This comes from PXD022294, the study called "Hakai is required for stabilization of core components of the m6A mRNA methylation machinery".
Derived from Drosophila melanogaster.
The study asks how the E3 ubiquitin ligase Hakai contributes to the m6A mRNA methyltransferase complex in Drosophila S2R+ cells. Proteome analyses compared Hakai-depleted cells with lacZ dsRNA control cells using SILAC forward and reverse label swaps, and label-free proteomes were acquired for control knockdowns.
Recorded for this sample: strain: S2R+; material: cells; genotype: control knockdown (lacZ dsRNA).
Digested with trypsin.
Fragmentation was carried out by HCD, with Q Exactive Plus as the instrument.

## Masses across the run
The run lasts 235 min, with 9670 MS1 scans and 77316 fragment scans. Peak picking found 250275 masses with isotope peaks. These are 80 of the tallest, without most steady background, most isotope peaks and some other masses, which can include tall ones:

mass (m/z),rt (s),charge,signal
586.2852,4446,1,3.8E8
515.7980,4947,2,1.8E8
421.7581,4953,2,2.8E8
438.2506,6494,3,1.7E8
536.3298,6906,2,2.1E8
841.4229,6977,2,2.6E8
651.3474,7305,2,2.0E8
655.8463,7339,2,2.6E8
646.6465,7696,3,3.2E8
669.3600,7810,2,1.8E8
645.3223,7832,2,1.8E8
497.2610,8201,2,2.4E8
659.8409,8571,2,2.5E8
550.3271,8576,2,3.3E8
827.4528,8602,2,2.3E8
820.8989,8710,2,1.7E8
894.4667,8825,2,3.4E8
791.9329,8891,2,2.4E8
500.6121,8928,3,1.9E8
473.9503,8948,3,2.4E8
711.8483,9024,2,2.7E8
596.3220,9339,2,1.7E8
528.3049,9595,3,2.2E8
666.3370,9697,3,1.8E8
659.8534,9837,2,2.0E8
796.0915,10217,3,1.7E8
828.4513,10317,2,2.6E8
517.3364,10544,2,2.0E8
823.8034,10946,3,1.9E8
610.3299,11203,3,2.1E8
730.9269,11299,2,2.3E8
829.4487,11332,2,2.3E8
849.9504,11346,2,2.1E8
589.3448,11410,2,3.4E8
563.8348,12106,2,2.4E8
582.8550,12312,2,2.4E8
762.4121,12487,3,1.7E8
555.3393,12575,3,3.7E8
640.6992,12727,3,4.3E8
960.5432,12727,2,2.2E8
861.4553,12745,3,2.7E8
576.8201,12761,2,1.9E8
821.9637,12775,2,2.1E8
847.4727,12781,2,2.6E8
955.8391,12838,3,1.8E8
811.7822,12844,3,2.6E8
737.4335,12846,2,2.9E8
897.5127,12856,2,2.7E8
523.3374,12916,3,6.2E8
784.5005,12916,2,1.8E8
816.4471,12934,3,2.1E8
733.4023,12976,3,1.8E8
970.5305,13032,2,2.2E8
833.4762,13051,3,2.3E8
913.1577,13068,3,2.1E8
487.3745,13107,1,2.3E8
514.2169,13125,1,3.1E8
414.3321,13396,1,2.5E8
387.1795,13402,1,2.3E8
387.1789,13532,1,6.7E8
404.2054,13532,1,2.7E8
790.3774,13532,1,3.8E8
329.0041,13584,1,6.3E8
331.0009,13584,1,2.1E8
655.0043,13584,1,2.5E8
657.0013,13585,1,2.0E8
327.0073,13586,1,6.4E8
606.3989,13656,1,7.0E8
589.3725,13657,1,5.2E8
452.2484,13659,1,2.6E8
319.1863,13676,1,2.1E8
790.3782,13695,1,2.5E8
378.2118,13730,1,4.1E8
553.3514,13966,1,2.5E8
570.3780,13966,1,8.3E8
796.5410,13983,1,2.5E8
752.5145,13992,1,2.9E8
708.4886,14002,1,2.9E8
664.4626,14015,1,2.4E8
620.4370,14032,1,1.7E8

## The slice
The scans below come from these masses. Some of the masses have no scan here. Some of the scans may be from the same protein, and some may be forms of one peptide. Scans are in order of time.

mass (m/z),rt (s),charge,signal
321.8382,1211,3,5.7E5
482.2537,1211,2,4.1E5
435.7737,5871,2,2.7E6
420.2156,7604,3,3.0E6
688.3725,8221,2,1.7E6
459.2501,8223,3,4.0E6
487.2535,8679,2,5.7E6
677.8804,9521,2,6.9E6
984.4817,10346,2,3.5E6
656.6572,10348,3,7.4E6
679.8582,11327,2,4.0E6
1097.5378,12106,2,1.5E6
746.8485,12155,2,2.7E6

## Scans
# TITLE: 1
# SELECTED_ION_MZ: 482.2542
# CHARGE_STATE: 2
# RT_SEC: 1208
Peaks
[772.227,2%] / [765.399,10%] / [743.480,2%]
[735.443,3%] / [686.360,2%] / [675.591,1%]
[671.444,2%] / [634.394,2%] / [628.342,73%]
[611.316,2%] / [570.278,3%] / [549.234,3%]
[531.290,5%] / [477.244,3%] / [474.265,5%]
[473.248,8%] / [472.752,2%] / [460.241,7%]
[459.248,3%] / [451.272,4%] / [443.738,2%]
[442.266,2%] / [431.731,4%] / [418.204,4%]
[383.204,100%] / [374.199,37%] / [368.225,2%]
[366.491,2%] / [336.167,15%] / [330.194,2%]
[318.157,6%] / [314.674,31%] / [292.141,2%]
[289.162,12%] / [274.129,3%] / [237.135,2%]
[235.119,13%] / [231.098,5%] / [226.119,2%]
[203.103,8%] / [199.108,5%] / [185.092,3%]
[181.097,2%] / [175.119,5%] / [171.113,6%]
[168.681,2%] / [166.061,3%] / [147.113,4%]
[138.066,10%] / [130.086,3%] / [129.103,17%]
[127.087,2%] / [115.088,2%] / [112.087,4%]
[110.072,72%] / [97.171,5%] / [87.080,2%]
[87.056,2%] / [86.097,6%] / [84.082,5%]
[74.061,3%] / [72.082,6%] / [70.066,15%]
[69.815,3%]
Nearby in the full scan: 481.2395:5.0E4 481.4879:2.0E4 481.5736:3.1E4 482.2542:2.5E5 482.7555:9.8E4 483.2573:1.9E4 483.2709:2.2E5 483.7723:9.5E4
Best match: TPHPIENR
Confidence: 0.99
Competing matches: none
Ion assignments: {"175.119": "y(1)", "289.162": "y(2)", "418.204": "y(3)", "531.290": "y(4)", "628.342": "y(5)", "314.674": "y(5) 2+", "765.399": "y(6)", "383.204": "y(6) 2+", "431.731": "y(7) 2+", "199.108": "b(2)", "336.167": "b(3)", "611.316": "y(5)-NH3", "374.199": "y(6)-H2O 2+", "181.097": "b(2)-H2O", "318.157": "b(3)-H2O", "74.061": "a(1)", "171.113": "a(2)", "473.248": "p-H2O 2+", "235.119": "int PH", "477.244": "int HPIE", "70.066": "Imm-P", "86.097": "Imm-L/I", "87.056": "Imm-N", "110.072": "Imm-H", "112.087": "Imm-R-NH3"}

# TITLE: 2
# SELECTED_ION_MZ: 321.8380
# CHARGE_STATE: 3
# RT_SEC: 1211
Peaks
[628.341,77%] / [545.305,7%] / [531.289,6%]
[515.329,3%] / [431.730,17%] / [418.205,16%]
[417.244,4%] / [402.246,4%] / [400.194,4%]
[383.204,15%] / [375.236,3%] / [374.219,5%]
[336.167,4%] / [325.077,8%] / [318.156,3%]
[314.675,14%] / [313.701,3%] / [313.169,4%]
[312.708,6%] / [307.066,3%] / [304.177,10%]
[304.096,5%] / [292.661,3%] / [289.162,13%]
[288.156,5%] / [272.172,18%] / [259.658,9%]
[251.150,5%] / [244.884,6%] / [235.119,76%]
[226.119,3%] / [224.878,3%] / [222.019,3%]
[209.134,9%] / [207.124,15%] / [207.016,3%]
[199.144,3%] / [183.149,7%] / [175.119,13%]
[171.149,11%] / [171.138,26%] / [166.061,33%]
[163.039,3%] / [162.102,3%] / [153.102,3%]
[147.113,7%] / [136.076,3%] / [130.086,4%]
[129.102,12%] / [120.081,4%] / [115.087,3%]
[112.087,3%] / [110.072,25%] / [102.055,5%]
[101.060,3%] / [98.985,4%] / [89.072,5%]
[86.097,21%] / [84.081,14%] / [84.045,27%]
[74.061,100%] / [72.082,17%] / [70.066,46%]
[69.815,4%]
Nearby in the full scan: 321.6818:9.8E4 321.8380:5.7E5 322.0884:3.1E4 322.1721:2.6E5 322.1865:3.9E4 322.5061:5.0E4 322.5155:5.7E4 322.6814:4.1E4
The same neutral mass as scan 1, in a different charge state and at about the same time. Recurring here: that scan's y(1), y(2), y(3), y(4), y(5), y(5) 2+, y(6) 2+ and y(7) 2+.
Best match: TPHPIENR
Confidence: 0.99
Competing matches: none
Ion assignments: {"175.119": "y(1)", "289.162": "y(2)", "418.205": "y(3)", "531.289": "y(4)", "628.341": "y(5)", "314.675": "y(5) 2+", "383.204": "y(6) 2+", "431.730": "y(7) 2+", "288.156": "y(7) 3+", "336.167": "b(3)", "400.194": "y(3)-H2O", "318.156": "b(3)-H2O", "74.061": "a(1)", "207.124": "int PH-CO", "235.119": "int PH", "70.066": "Imm-P", "84.045": "Imm-E-H2O", "86.097": "Imm-L/I", "102.055": "Imm-E", "110.072": "Imm-H", "112.087": "Imm-R-NH3"}

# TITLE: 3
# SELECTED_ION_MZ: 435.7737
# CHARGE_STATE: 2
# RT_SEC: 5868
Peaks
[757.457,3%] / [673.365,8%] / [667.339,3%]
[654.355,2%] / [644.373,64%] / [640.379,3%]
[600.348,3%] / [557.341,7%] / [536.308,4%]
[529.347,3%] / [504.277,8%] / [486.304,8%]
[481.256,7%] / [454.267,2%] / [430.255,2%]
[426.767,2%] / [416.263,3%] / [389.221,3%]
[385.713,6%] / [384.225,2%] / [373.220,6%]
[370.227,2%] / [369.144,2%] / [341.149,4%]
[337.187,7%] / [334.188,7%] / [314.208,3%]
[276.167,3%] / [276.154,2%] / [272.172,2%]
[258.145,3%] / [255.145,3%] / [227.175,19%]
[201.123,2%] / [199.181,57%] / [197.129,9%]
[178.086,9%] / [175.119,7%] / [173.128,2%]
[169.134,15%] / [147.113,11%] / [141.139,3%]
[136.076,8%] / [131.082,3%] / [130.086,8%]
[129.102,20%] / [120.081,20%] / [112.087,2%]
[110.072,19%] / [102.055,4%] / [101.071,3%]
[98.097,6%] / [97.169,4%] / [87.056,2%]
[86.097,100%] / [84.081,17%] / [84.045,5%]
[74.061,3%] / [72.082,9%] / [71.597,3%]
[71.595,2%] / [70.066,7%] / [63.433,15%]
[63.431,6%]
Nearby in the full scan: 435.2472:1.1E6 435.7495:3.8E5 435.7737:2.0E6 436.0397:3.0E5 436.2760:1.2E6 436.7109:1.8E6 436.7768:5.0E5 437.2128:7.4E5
Best match: LLSALTPR
Confidence: 0.99
Competing matches: none
Ion assignments: {"175.119": "y(1)", "272.172": "y(2)", "373.220": "y(3)", "486.304": "y(4)", "557.341": "y(5)", "644.373": "y(6)", "757.457": "y(7)", "227.175": "b(2)", "314.208": "b(3)", "255.145": "y(2)-NH3", "370.227": "y(7)-H2O 2+", "199.181": "a(2)", "426.767": "p-H2O 2+", "173.128": "int LS-CO", "201.123": "int LS", "70.066": "Imm-P", "74.061": "Imm-T", "86.097": "Imm-L/I", "112.087": "Imm-R-NH3"}

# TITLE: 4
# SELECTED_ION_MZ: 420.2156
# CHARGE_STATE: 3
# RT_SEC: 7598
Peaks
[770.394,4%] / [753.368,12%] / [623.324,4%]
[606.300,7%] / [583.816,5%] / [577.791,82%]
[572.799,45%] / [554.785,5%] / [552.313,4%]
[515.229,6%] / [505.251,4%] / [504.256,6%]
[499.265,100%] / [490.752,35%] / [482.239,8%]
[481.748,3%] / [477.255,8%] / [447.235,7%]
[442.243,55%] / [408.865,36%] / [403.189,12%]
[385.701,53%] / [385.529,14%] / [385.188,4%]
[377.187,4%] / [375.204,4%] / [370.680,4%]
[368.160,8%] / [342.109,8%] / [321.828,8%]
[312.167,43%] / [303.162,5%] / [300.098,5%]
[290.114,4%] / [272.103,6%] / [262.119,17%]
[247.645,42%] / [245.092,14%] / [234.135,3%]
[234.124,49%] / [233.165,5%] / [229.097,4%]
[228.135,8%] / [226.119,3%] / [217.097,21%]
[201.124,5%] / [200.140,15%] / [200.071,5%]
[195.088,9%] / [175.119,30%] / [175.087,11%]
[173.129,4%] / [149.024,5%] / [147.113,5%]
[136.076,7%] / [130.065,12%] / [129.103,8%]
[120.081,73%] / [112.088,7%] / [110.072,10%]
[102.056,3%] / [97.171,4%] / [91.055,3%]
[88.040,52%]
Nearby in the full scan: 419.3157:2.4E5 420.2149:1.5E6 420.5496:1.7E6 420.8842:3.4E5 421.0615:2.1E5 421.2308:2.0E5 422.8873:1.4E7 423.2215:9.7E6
Best match: NFNLFEYRR
Confidence: 0.99
Competing matches: none
Ion assignments: {"175.119": "y(1)", "247.645": "y(3) 2+", "623.324": "y(4)", "312.167": "y(4) 2+", "770.394": "y(5)", "385.701": "y(5) 2+", "442.243": "y(6) 2+", "499.265": "y(7) 2+", "572.799": "y(8) 2+", "262.119": "b(2)", "477.255": "y(3)-NH3", "606.300": "y(4)-NH3", "303.162": "y(4)-H2O 2+", "753.368": "y(5)-NH3", "377.187": "y(5)-NH3 2+", "490.752": "y(7)-NH3 2+", "245.092": "b(2)-NH3", "234.124": "a(2)", "200.140": "int NL-CO", "228.135": "int NL", "375.204": "int FNL", "102.056": "Imm-E", "112.088": "Imm-R-NH3", "120.081": "Imm-F", "136.076": "Imm-Y"}

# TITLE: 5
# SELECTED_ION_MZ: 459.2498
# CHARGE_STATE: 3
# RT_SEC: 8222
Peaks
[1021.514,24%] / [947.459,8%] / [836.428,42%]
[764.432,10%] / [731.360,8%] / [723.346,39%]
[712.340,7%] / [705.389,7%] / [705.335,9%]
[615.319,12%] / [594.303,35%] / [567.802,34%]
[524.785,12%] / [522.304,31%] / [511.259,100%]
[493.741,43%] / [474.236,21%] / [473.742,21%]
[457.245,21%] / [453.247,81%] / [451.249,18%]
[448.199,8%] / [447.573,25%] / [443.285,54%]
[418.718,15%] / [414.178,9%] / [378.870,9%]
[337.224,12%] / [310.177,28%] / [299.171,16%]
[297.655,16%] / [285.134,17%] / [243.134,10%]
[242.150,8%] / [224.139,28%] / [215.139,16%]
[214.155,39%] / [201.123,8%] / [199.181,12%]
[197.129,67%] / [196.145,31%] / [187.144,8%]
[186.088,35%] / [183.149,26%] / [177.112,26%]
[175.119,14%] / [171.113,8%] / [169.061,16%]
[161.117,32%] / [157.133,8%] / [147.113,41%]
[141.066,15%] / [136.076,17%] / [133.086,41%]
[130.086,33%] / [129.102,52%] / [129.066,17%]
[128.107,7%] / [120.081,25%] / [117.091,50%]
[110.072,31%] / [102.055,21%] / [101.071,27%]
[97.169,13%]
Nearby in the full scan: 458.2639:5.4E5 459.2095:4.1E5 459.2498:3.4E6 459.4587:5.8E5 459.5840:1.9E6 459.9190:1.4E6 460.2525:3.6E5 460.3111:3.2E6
Best match: QLIGQLEHFYK
Confidence: 0.99
Competing matches: none
Ion assignments: {"147.113": "y(1)", "310.177": "y(2)", "457.245": "y(3)", "594.303": "y(4)", "297.655": "y(4) 2+", "723.346": "y(5)", "836.428": "y(6)", "418.718": "y(6) 2+", "1021.514": "y(8)", "511.259": "y(8) 2+", "567.802": "y(9) 2+", "378.870": "y(9) 3+", "242.150": "b(2)", "615.319": "b(10) 2+", "129.102": "y(1)-H2O", "130.086": "y(1)-NH3", "705.335": "y(5)-H2O", "947.459": "y(7)-NH3", "473.742": "y(7)-H2O 2+", "474.236": "y(7)-NH3 2+", "224.139": "b(2)-H2O", "337.224": "b(3)-H2O", "522.304": "b(5)-H2O", "764.432": "b(7)-H2O", "451.249": "b(8)-H2O 2+", "524.785": "b(9)-H2O 2+", "101.071": "a(1)", "214.155": "a(2)", "453.247": "p-H2O 3+", "171.113": "int IG", "186.088": "int GQ", "215.139": "int LE-CO", "243.134": "int LE", "285.134": "int HF", "299.171": "int IGQ", "414.178": "int EHF", "448.199": "int HFY", "102.055": "Imm-E", "110.072": "Imm-H", "120.081": "Imm-F", "136.076": "Imm-Y"}

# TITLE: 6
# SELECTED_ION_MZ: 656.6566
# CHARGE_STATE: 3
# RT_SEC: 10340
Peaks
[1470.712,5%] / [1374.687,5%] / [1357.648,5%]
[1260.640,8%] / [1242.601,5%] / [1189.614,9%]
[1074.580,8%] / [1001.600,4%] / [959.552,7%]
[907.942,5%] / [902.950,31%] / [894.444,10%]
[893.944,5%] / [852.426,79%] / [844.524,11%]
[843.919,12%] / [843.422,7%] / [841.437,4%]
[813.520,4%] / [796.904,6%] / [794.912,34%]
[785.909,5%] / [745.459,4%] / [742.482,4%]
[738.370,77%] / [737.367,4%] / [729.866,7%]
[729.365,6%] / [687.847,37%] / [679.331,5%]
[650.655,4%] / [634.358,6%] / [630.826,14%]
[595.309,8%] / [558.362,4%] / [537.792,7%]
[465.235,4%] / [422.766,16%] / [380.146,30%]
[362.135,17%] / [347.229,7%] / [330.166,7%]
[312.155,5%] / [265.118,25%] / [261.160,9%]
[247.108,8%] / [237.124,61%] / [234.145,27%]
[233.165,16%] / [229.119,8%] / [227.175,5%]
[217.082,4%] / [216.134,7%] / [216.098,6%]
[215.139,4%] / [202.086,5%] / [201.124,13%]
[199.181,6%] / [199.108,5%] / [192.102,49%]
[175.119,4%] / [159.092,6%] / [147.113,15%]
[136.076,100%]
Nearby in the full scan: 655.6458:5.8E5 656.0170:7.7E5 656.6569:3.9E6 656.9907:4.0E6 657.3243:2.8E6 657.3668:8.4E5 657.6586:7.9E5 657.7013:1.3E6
Best match: YTDLTNADDDVRELLSK
Confidence: 0.99
Competing matches: none
Ion assignments: {"147.113": "y(1)", "234.145": "y(2)", "347.229": "y(3)", "745.459": "y(6)", "844.524": "y(7)", "422.766": "y(7) 2+", "959.552": "y(8)", "1074.580": "y(9)", "537.792": "y(9) 2+", "1189.614": "y(10)", "595.309": "y(10) 2+", "1260.640": "y(11)", "630.826": "y(11) 2+", "1374.687": "y(12)", "687.847": "y(12) 2+", "738.370": "y(13) 2+", "794.912": "y(14) 2+", "852.426": "y(15) 2+", "902.950": "y(16) 2+", "265.118": "b(2)", "380.146": "b(3)", "216.134": "y(2)-H2O", "1357.648": "y(12)-NH3", "679.331": "y(12)-NH3 2+", "729.365": "y(13)-H2O 2+", "785.909": "y(14)-H2O 2+", "843.422": "y(15)-H2O 2+", "843.919": "y(15)-NH3 2+", "893.944": "y(16)-H2O 2+", "894.444": "y(16)-NH3 2+", "247.108": "b(2)-H2O", "362.135": "b(3)-H2O", "237.124": "a(2)", "650.655": "p-H2O 3+", "199.181": "int LL-CO", "201.124": "int LS", "215.139": "int LT", "216.098": "int TN", "217.082": "int TD", "227.175": "int LL", "229.119": "int DL", "312.155": "int TDL-H2O", "330.166": "int TDL", "136.076": "Imm-Y", "729.866": "y(13)-H2O 2+ isotope"}
Probable co-eluting peptide: NNNKLWAQTSAAILQVAK [z=3] - y(5) 558.362, y(7) 742.482, y(8) 813.520, b(7) 841.437, y(10) 1001.600

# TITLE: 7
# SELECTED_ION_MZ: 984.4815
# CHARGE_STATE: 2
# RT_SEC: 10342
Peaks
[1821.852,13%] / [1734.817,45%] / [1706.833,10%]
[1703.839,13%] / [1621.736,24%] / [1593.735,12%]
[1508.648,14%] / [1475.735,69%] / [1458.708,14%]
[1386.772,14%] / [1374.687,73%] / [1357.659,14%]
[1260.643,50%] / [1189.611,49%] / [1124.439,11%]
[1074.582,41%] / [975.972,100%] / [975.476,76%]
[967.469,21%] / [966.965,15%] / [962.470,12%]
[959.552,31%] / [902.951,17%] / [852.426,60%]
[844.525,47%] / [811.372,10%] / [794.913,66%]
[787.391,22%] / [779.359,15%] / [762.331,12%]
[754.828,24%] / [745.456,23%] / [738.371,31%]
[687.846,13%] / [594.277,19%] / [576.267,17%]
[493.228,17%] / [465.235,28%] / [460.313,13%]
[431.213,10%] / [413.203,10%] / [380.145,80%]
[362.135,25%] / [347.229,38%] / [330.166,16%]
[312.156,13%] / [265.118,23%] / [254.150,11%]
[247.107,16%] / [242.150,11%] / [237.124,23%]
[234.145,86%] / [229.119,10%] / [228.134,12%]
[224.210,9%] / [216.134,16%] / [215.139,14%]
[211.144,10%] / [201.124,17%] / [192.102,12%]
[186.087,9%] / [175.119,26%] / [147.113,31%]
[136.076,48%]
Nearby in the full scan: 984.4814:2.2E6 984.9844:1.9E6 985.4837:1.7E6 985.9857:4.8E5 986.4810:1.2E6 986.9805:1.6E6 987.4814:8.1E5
Same neutral mass as scan 6, in a different charge state and at about the same time. Recurring here: that scan's y(10), y(11), y(12), y(12) 2+, y(13) 2+, y(14) 2+, y(15) 2+ and y(16) 2+.
Best match: YTDLTNADDDVRELLSK
Confidence: 0.99
Competing matches: none
Ion assignments: {"147.113": "y(1)", "234.145": "y(2)", "347.229": "y(3)", "460.313": "y(4)", "745.456": "y(6)", "844.525": "y(7)", "959.552": "y(8)", "1074.582": "y(9)", "1189.611": "y(10)", "1260.643": "y(11)", "1374.687": "y(12)", "687.846": "y(12) 2+", "1475.735": "y(13)", "738.371": "y(13) 2+", "794.913": "y(14) 2+", "1703.839": "y(15)", "852.426": "y(15) 2+", "902.951": "y(16) 2+", "265.118": "b(2)", "380.145": "b(3)", "493.228": "b(4)", "594.277": "b(5)", "779.359": "b(7)", "1124.439": "b(10)", "1508.648": "b(13)", "754.828": "b(13) 2+", "1621.736": "b(14)", "811.372": "b(14) 2+", "1734.817": "b(15)", "1821.852": "b(16)", "216.134": "y(2)-H2O", "1357.659": "y(12)-NH3", "1458.708": "y(13)-NH3", "247.107": "b(2)-H2O", "362.135": "b(3)-H2O", "576.267": "b(5)-H2O", "762.331": "b(7)-NH3", "237.124": "a(2)", "465.235": "a(4)", "1593.735": "a(14)", "1706.833": "a(15)", "975.476": "p-H2O 2+", "975.972": "p-NH3 2+", "186.087": "int NA", "201.124": "int LS", "215.139": "int LT", "229.119": "int DL", "312.156": "int TDL-H2O", "330.166": "int TDL", "431.213": "int TDLT", "136.076": "Imm-Y"}

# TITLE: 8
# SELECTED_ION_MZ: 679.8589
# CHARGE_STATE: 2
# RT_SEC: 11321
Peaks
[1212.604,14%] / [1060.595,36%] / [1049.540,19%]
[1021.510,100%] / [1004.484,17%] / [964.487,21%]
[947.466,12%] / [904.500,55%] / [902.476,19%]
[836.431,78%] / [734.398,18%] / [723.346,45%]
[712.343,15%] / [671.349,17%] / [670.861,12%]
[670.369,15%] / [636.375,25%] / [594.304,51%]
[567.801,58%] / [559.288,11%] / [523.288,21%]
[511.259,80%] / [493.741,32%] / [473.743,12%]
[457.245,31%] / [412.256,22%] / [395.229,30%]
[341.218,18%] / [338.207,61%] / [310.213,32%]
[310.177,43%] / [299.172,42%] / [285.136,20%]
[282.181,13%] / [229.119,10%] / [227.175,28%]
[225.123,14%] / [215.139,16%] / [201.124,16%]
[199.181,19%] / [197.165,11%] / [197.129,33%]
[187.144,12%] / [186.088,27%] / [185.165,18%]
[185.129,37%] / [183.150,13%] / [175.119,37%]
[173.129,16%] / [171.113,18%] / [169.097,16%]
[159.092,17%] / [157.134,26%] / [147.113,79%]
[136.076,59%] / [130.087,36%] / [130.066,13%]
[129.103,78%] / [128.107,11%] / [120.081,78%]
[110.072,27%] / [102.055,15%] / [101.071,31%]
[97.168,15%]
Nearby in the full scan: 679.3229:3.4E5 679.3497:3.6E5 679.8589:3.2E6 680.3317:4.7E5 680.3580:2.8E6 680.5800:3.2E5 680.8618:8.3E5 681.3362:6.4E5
Relative to scan 5, the neutral mass is about 17.02 Da lighter. Recurring here: that scan's y(2), y(3), y(4), y(5), y(6), y(8), y(8) 2+ and y(9) 2+. Shifted by that mass: scan 5's b(2) to 225.123.
Best match: (pyro)-QLIGQLEHFYK
Confidence: 0.99
Competing matches: none
Ion assignments: {"147.113": "y(1)", "310.177": "y(2)", "457.245": "y(3)", "594.304": "y(4)", "723.346": "y(5)", "836.431": "y(6)", "964.487": "y(7)", "1021.510": "y(8)", "511.259": "y(8) 2+", "567.801": "y(9) 2+", "225.123": "b(2)", "338.207": "b(3)", "395.229": "b(4)", "523.288": "b(5)", "636.375": "b(6)", "902.476": "b(8)", "1049.540": "b(9)", "1212.604": "b(10)", "129.103": "y(1)-H2O", "130.087": "y(1)-NH3", "947.466": "y(7)-NH3", "473.743": "y(7)-H2O 2+", "1004.484": "y(8)-NH3", "559.288": "y(9)-NH3 2+", "197.129": "a(2)", "310.213": "a(3)", "671.349": "p-NH3 2+", "171.113": "int IG", "186.088": "int GQ", "199.181": "int LI-CO", "227.175": "int LI", "285.136": "int HF", "299.172": "int IGQ", "412.256": "int LIGQ", "101.071": "Imm-Q", "102.055": "Imm-E", "110.072": "Imm-H", "120.081": "Imm-F", "136.076": "Imm-Y"}

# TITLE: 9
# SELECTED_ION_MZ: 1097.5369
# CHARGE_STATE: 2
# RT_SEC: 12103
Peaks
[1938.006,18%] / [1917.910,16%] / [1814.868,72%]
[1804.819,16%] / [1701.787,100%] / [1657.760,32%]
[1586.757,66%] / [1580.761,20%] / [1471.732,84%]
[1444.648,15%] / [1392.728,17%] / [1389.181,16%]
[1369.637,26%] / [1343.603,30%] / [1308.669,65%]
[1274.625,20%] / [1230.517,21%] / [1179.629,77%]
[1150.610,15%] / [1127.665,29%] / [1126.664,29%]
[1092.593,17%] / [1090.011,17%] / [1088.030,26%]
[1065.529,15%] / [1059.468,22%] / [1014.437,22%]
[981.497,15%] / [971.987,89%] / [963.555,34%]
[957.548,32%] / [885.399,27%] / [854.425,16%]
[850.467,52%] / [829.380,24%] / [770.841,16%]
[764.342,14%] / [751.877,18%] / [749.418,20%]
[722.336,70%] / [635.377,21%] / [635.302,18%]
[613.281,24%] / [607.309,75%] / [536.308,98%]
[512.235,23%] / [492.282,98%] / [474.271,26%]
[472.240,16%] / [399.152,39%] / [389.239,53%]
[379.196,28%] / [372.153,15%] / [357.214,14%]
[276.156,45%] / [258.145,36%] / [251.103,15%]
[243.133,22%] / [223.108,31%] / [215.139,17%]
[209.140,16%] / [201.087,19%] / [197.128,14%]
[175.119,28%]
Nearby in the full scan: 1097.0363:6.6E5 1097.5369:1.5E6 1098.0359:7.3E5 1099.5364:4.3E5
Best match: SYKLDDYESEITNVFLEK at M+1
Confidence: 0.99
Competing matches: none
Ion assignments: {"276.156": "y(2)", "389.239": "y(3)", "536.308": "y(4)", "635.377": "y(5)", "749.418": "y(6)", "850.467": "y(7)", "963.555": "y(8)", "1092.593": "y(9)", "1179.629": "y(10)", "1308.669": "y(11)", "1471.732": "y(12)", "1586.757": "y(13)", "1701.787": "y(14)", "1814.868": "y(15)", "971.987": "y(16) 2+", "251.103": "b(2)", "379.196": "b(3)", "492.282": "b(4)", "607.309": "b(5)", "722.336": "b(6)", "885.399": "b(7)", "1014.437": "b(8)", "1230.517": "b(10)", "1343.603": "b(11)", "1444.648": "b(12)", "1657.760": "b(14)", "829.380": "b(14) 2+", "1804.819": "b(15)", "1917.910": "b(16)", "258.145": "y(2)-H2O", "474.271": "b(4)-H2O", "770.841": "b(13)-H2O 2+", "223.108": "a(2)", "1088.030": "p-H2O 2+", "197.128": "int IT-H2O", "215.139": "int IT", "243.133": "int EI", "357.214": "int KLD", "472.240": "int KLDD"}

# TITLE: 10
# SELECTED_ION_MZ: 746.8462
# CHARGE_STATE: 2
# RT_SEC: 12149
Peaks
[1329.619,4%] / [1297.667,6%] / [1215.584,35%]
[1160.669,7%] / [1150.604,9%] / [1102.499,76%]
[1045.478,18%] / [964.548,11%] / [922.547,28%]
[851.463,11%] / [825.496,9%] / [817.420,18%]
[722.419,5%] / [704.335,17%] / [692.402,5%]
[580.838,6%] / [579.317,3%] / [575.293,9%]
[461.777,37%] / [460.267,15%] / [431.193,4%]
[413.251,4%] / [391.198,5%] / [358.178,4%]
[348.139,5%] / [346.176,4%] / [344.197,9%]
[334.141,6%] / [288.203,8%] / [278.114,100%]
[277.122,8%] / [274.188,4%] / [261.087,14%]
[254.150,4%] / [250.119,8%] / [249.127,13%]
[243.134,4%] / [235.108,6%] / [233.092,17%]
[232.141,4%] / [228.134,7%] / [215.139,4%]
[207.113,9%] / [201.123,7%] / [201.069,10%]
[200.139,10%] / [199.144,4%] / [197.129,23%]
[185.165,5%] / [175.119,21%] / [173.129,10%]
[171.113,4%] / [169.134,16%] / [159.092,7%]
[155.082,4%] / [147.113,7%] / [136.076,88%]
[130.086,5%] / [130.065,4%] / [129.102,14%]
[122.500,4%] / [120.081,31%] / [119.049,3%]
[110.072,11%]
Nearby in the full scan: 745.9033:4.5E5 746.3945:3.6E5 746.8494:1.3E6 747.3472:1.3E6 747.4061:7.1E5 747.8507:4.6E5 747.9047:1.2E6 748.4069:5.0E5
Best match: YNIGC(nem)IEDWVR
Confidence: 0.99
Competing matches: none
Ion assignments: {"175.119": "y(1)", "274.188": "y(2)", "460.267": "y(3)", "575.293": "y(4)", "704.335": "y(5)", "817.420": "y(6)", "1045.478": "y(7)", "1102.499": "y(8)", "1215.584": "y(9)", "1329.619": "y(10)", "278.114": "b(2)", "391.198": "b(3)", "261.087": "b(2)-NH3", "431.193": "b(4)-NH3", "250.119": "a(2)", "171.113": "int IG", "200.139": "int NI-CO", "215.139": "int IE-CO", "228.134": "int NI", "243.134": "int IE", "136.076": "Imm-Y", "159.092": "Imm-W"}

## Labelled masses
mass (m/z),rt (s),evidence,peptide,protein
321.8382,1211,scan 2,TPHPIENR,didum
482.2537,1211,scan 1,TPHPIENR,didum
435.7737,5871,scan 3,LLSALTPR,didum
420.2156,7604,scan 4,NFNLFEYRR,didum
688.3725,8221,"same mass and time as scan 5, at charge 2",QLIGQLEHFYK,didum
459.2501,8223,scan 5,QLIGQLEHFYK,didum
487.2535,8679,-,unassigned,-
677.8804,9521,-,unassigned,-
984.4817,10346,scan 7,YTDLTNADDDVRELLSK,didum
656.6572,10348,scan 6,YTDLTNADDDVRELLSK,didum
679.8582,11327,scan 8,(pyro)-QLIGQLEHFYK,didum
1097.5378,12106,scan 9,SYKLDDYESEITNVFLEK at M+1,didum
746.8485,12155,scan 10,YNIGC(nem)IEDWVR,didum

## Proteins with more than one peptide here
- Scans 1, 2, 3, 4, 5, 6, 7, 8, 9 and 10: 7 peptides of Dilute class unconventional myosin, isoform C (didum, A1Z6Z8). These scans cover residues 1432-1439, 1459-1475, 1486-1493, 1531-1539, 1606-1616, 1664-1674 and 1726-1743 of its 1800 residues.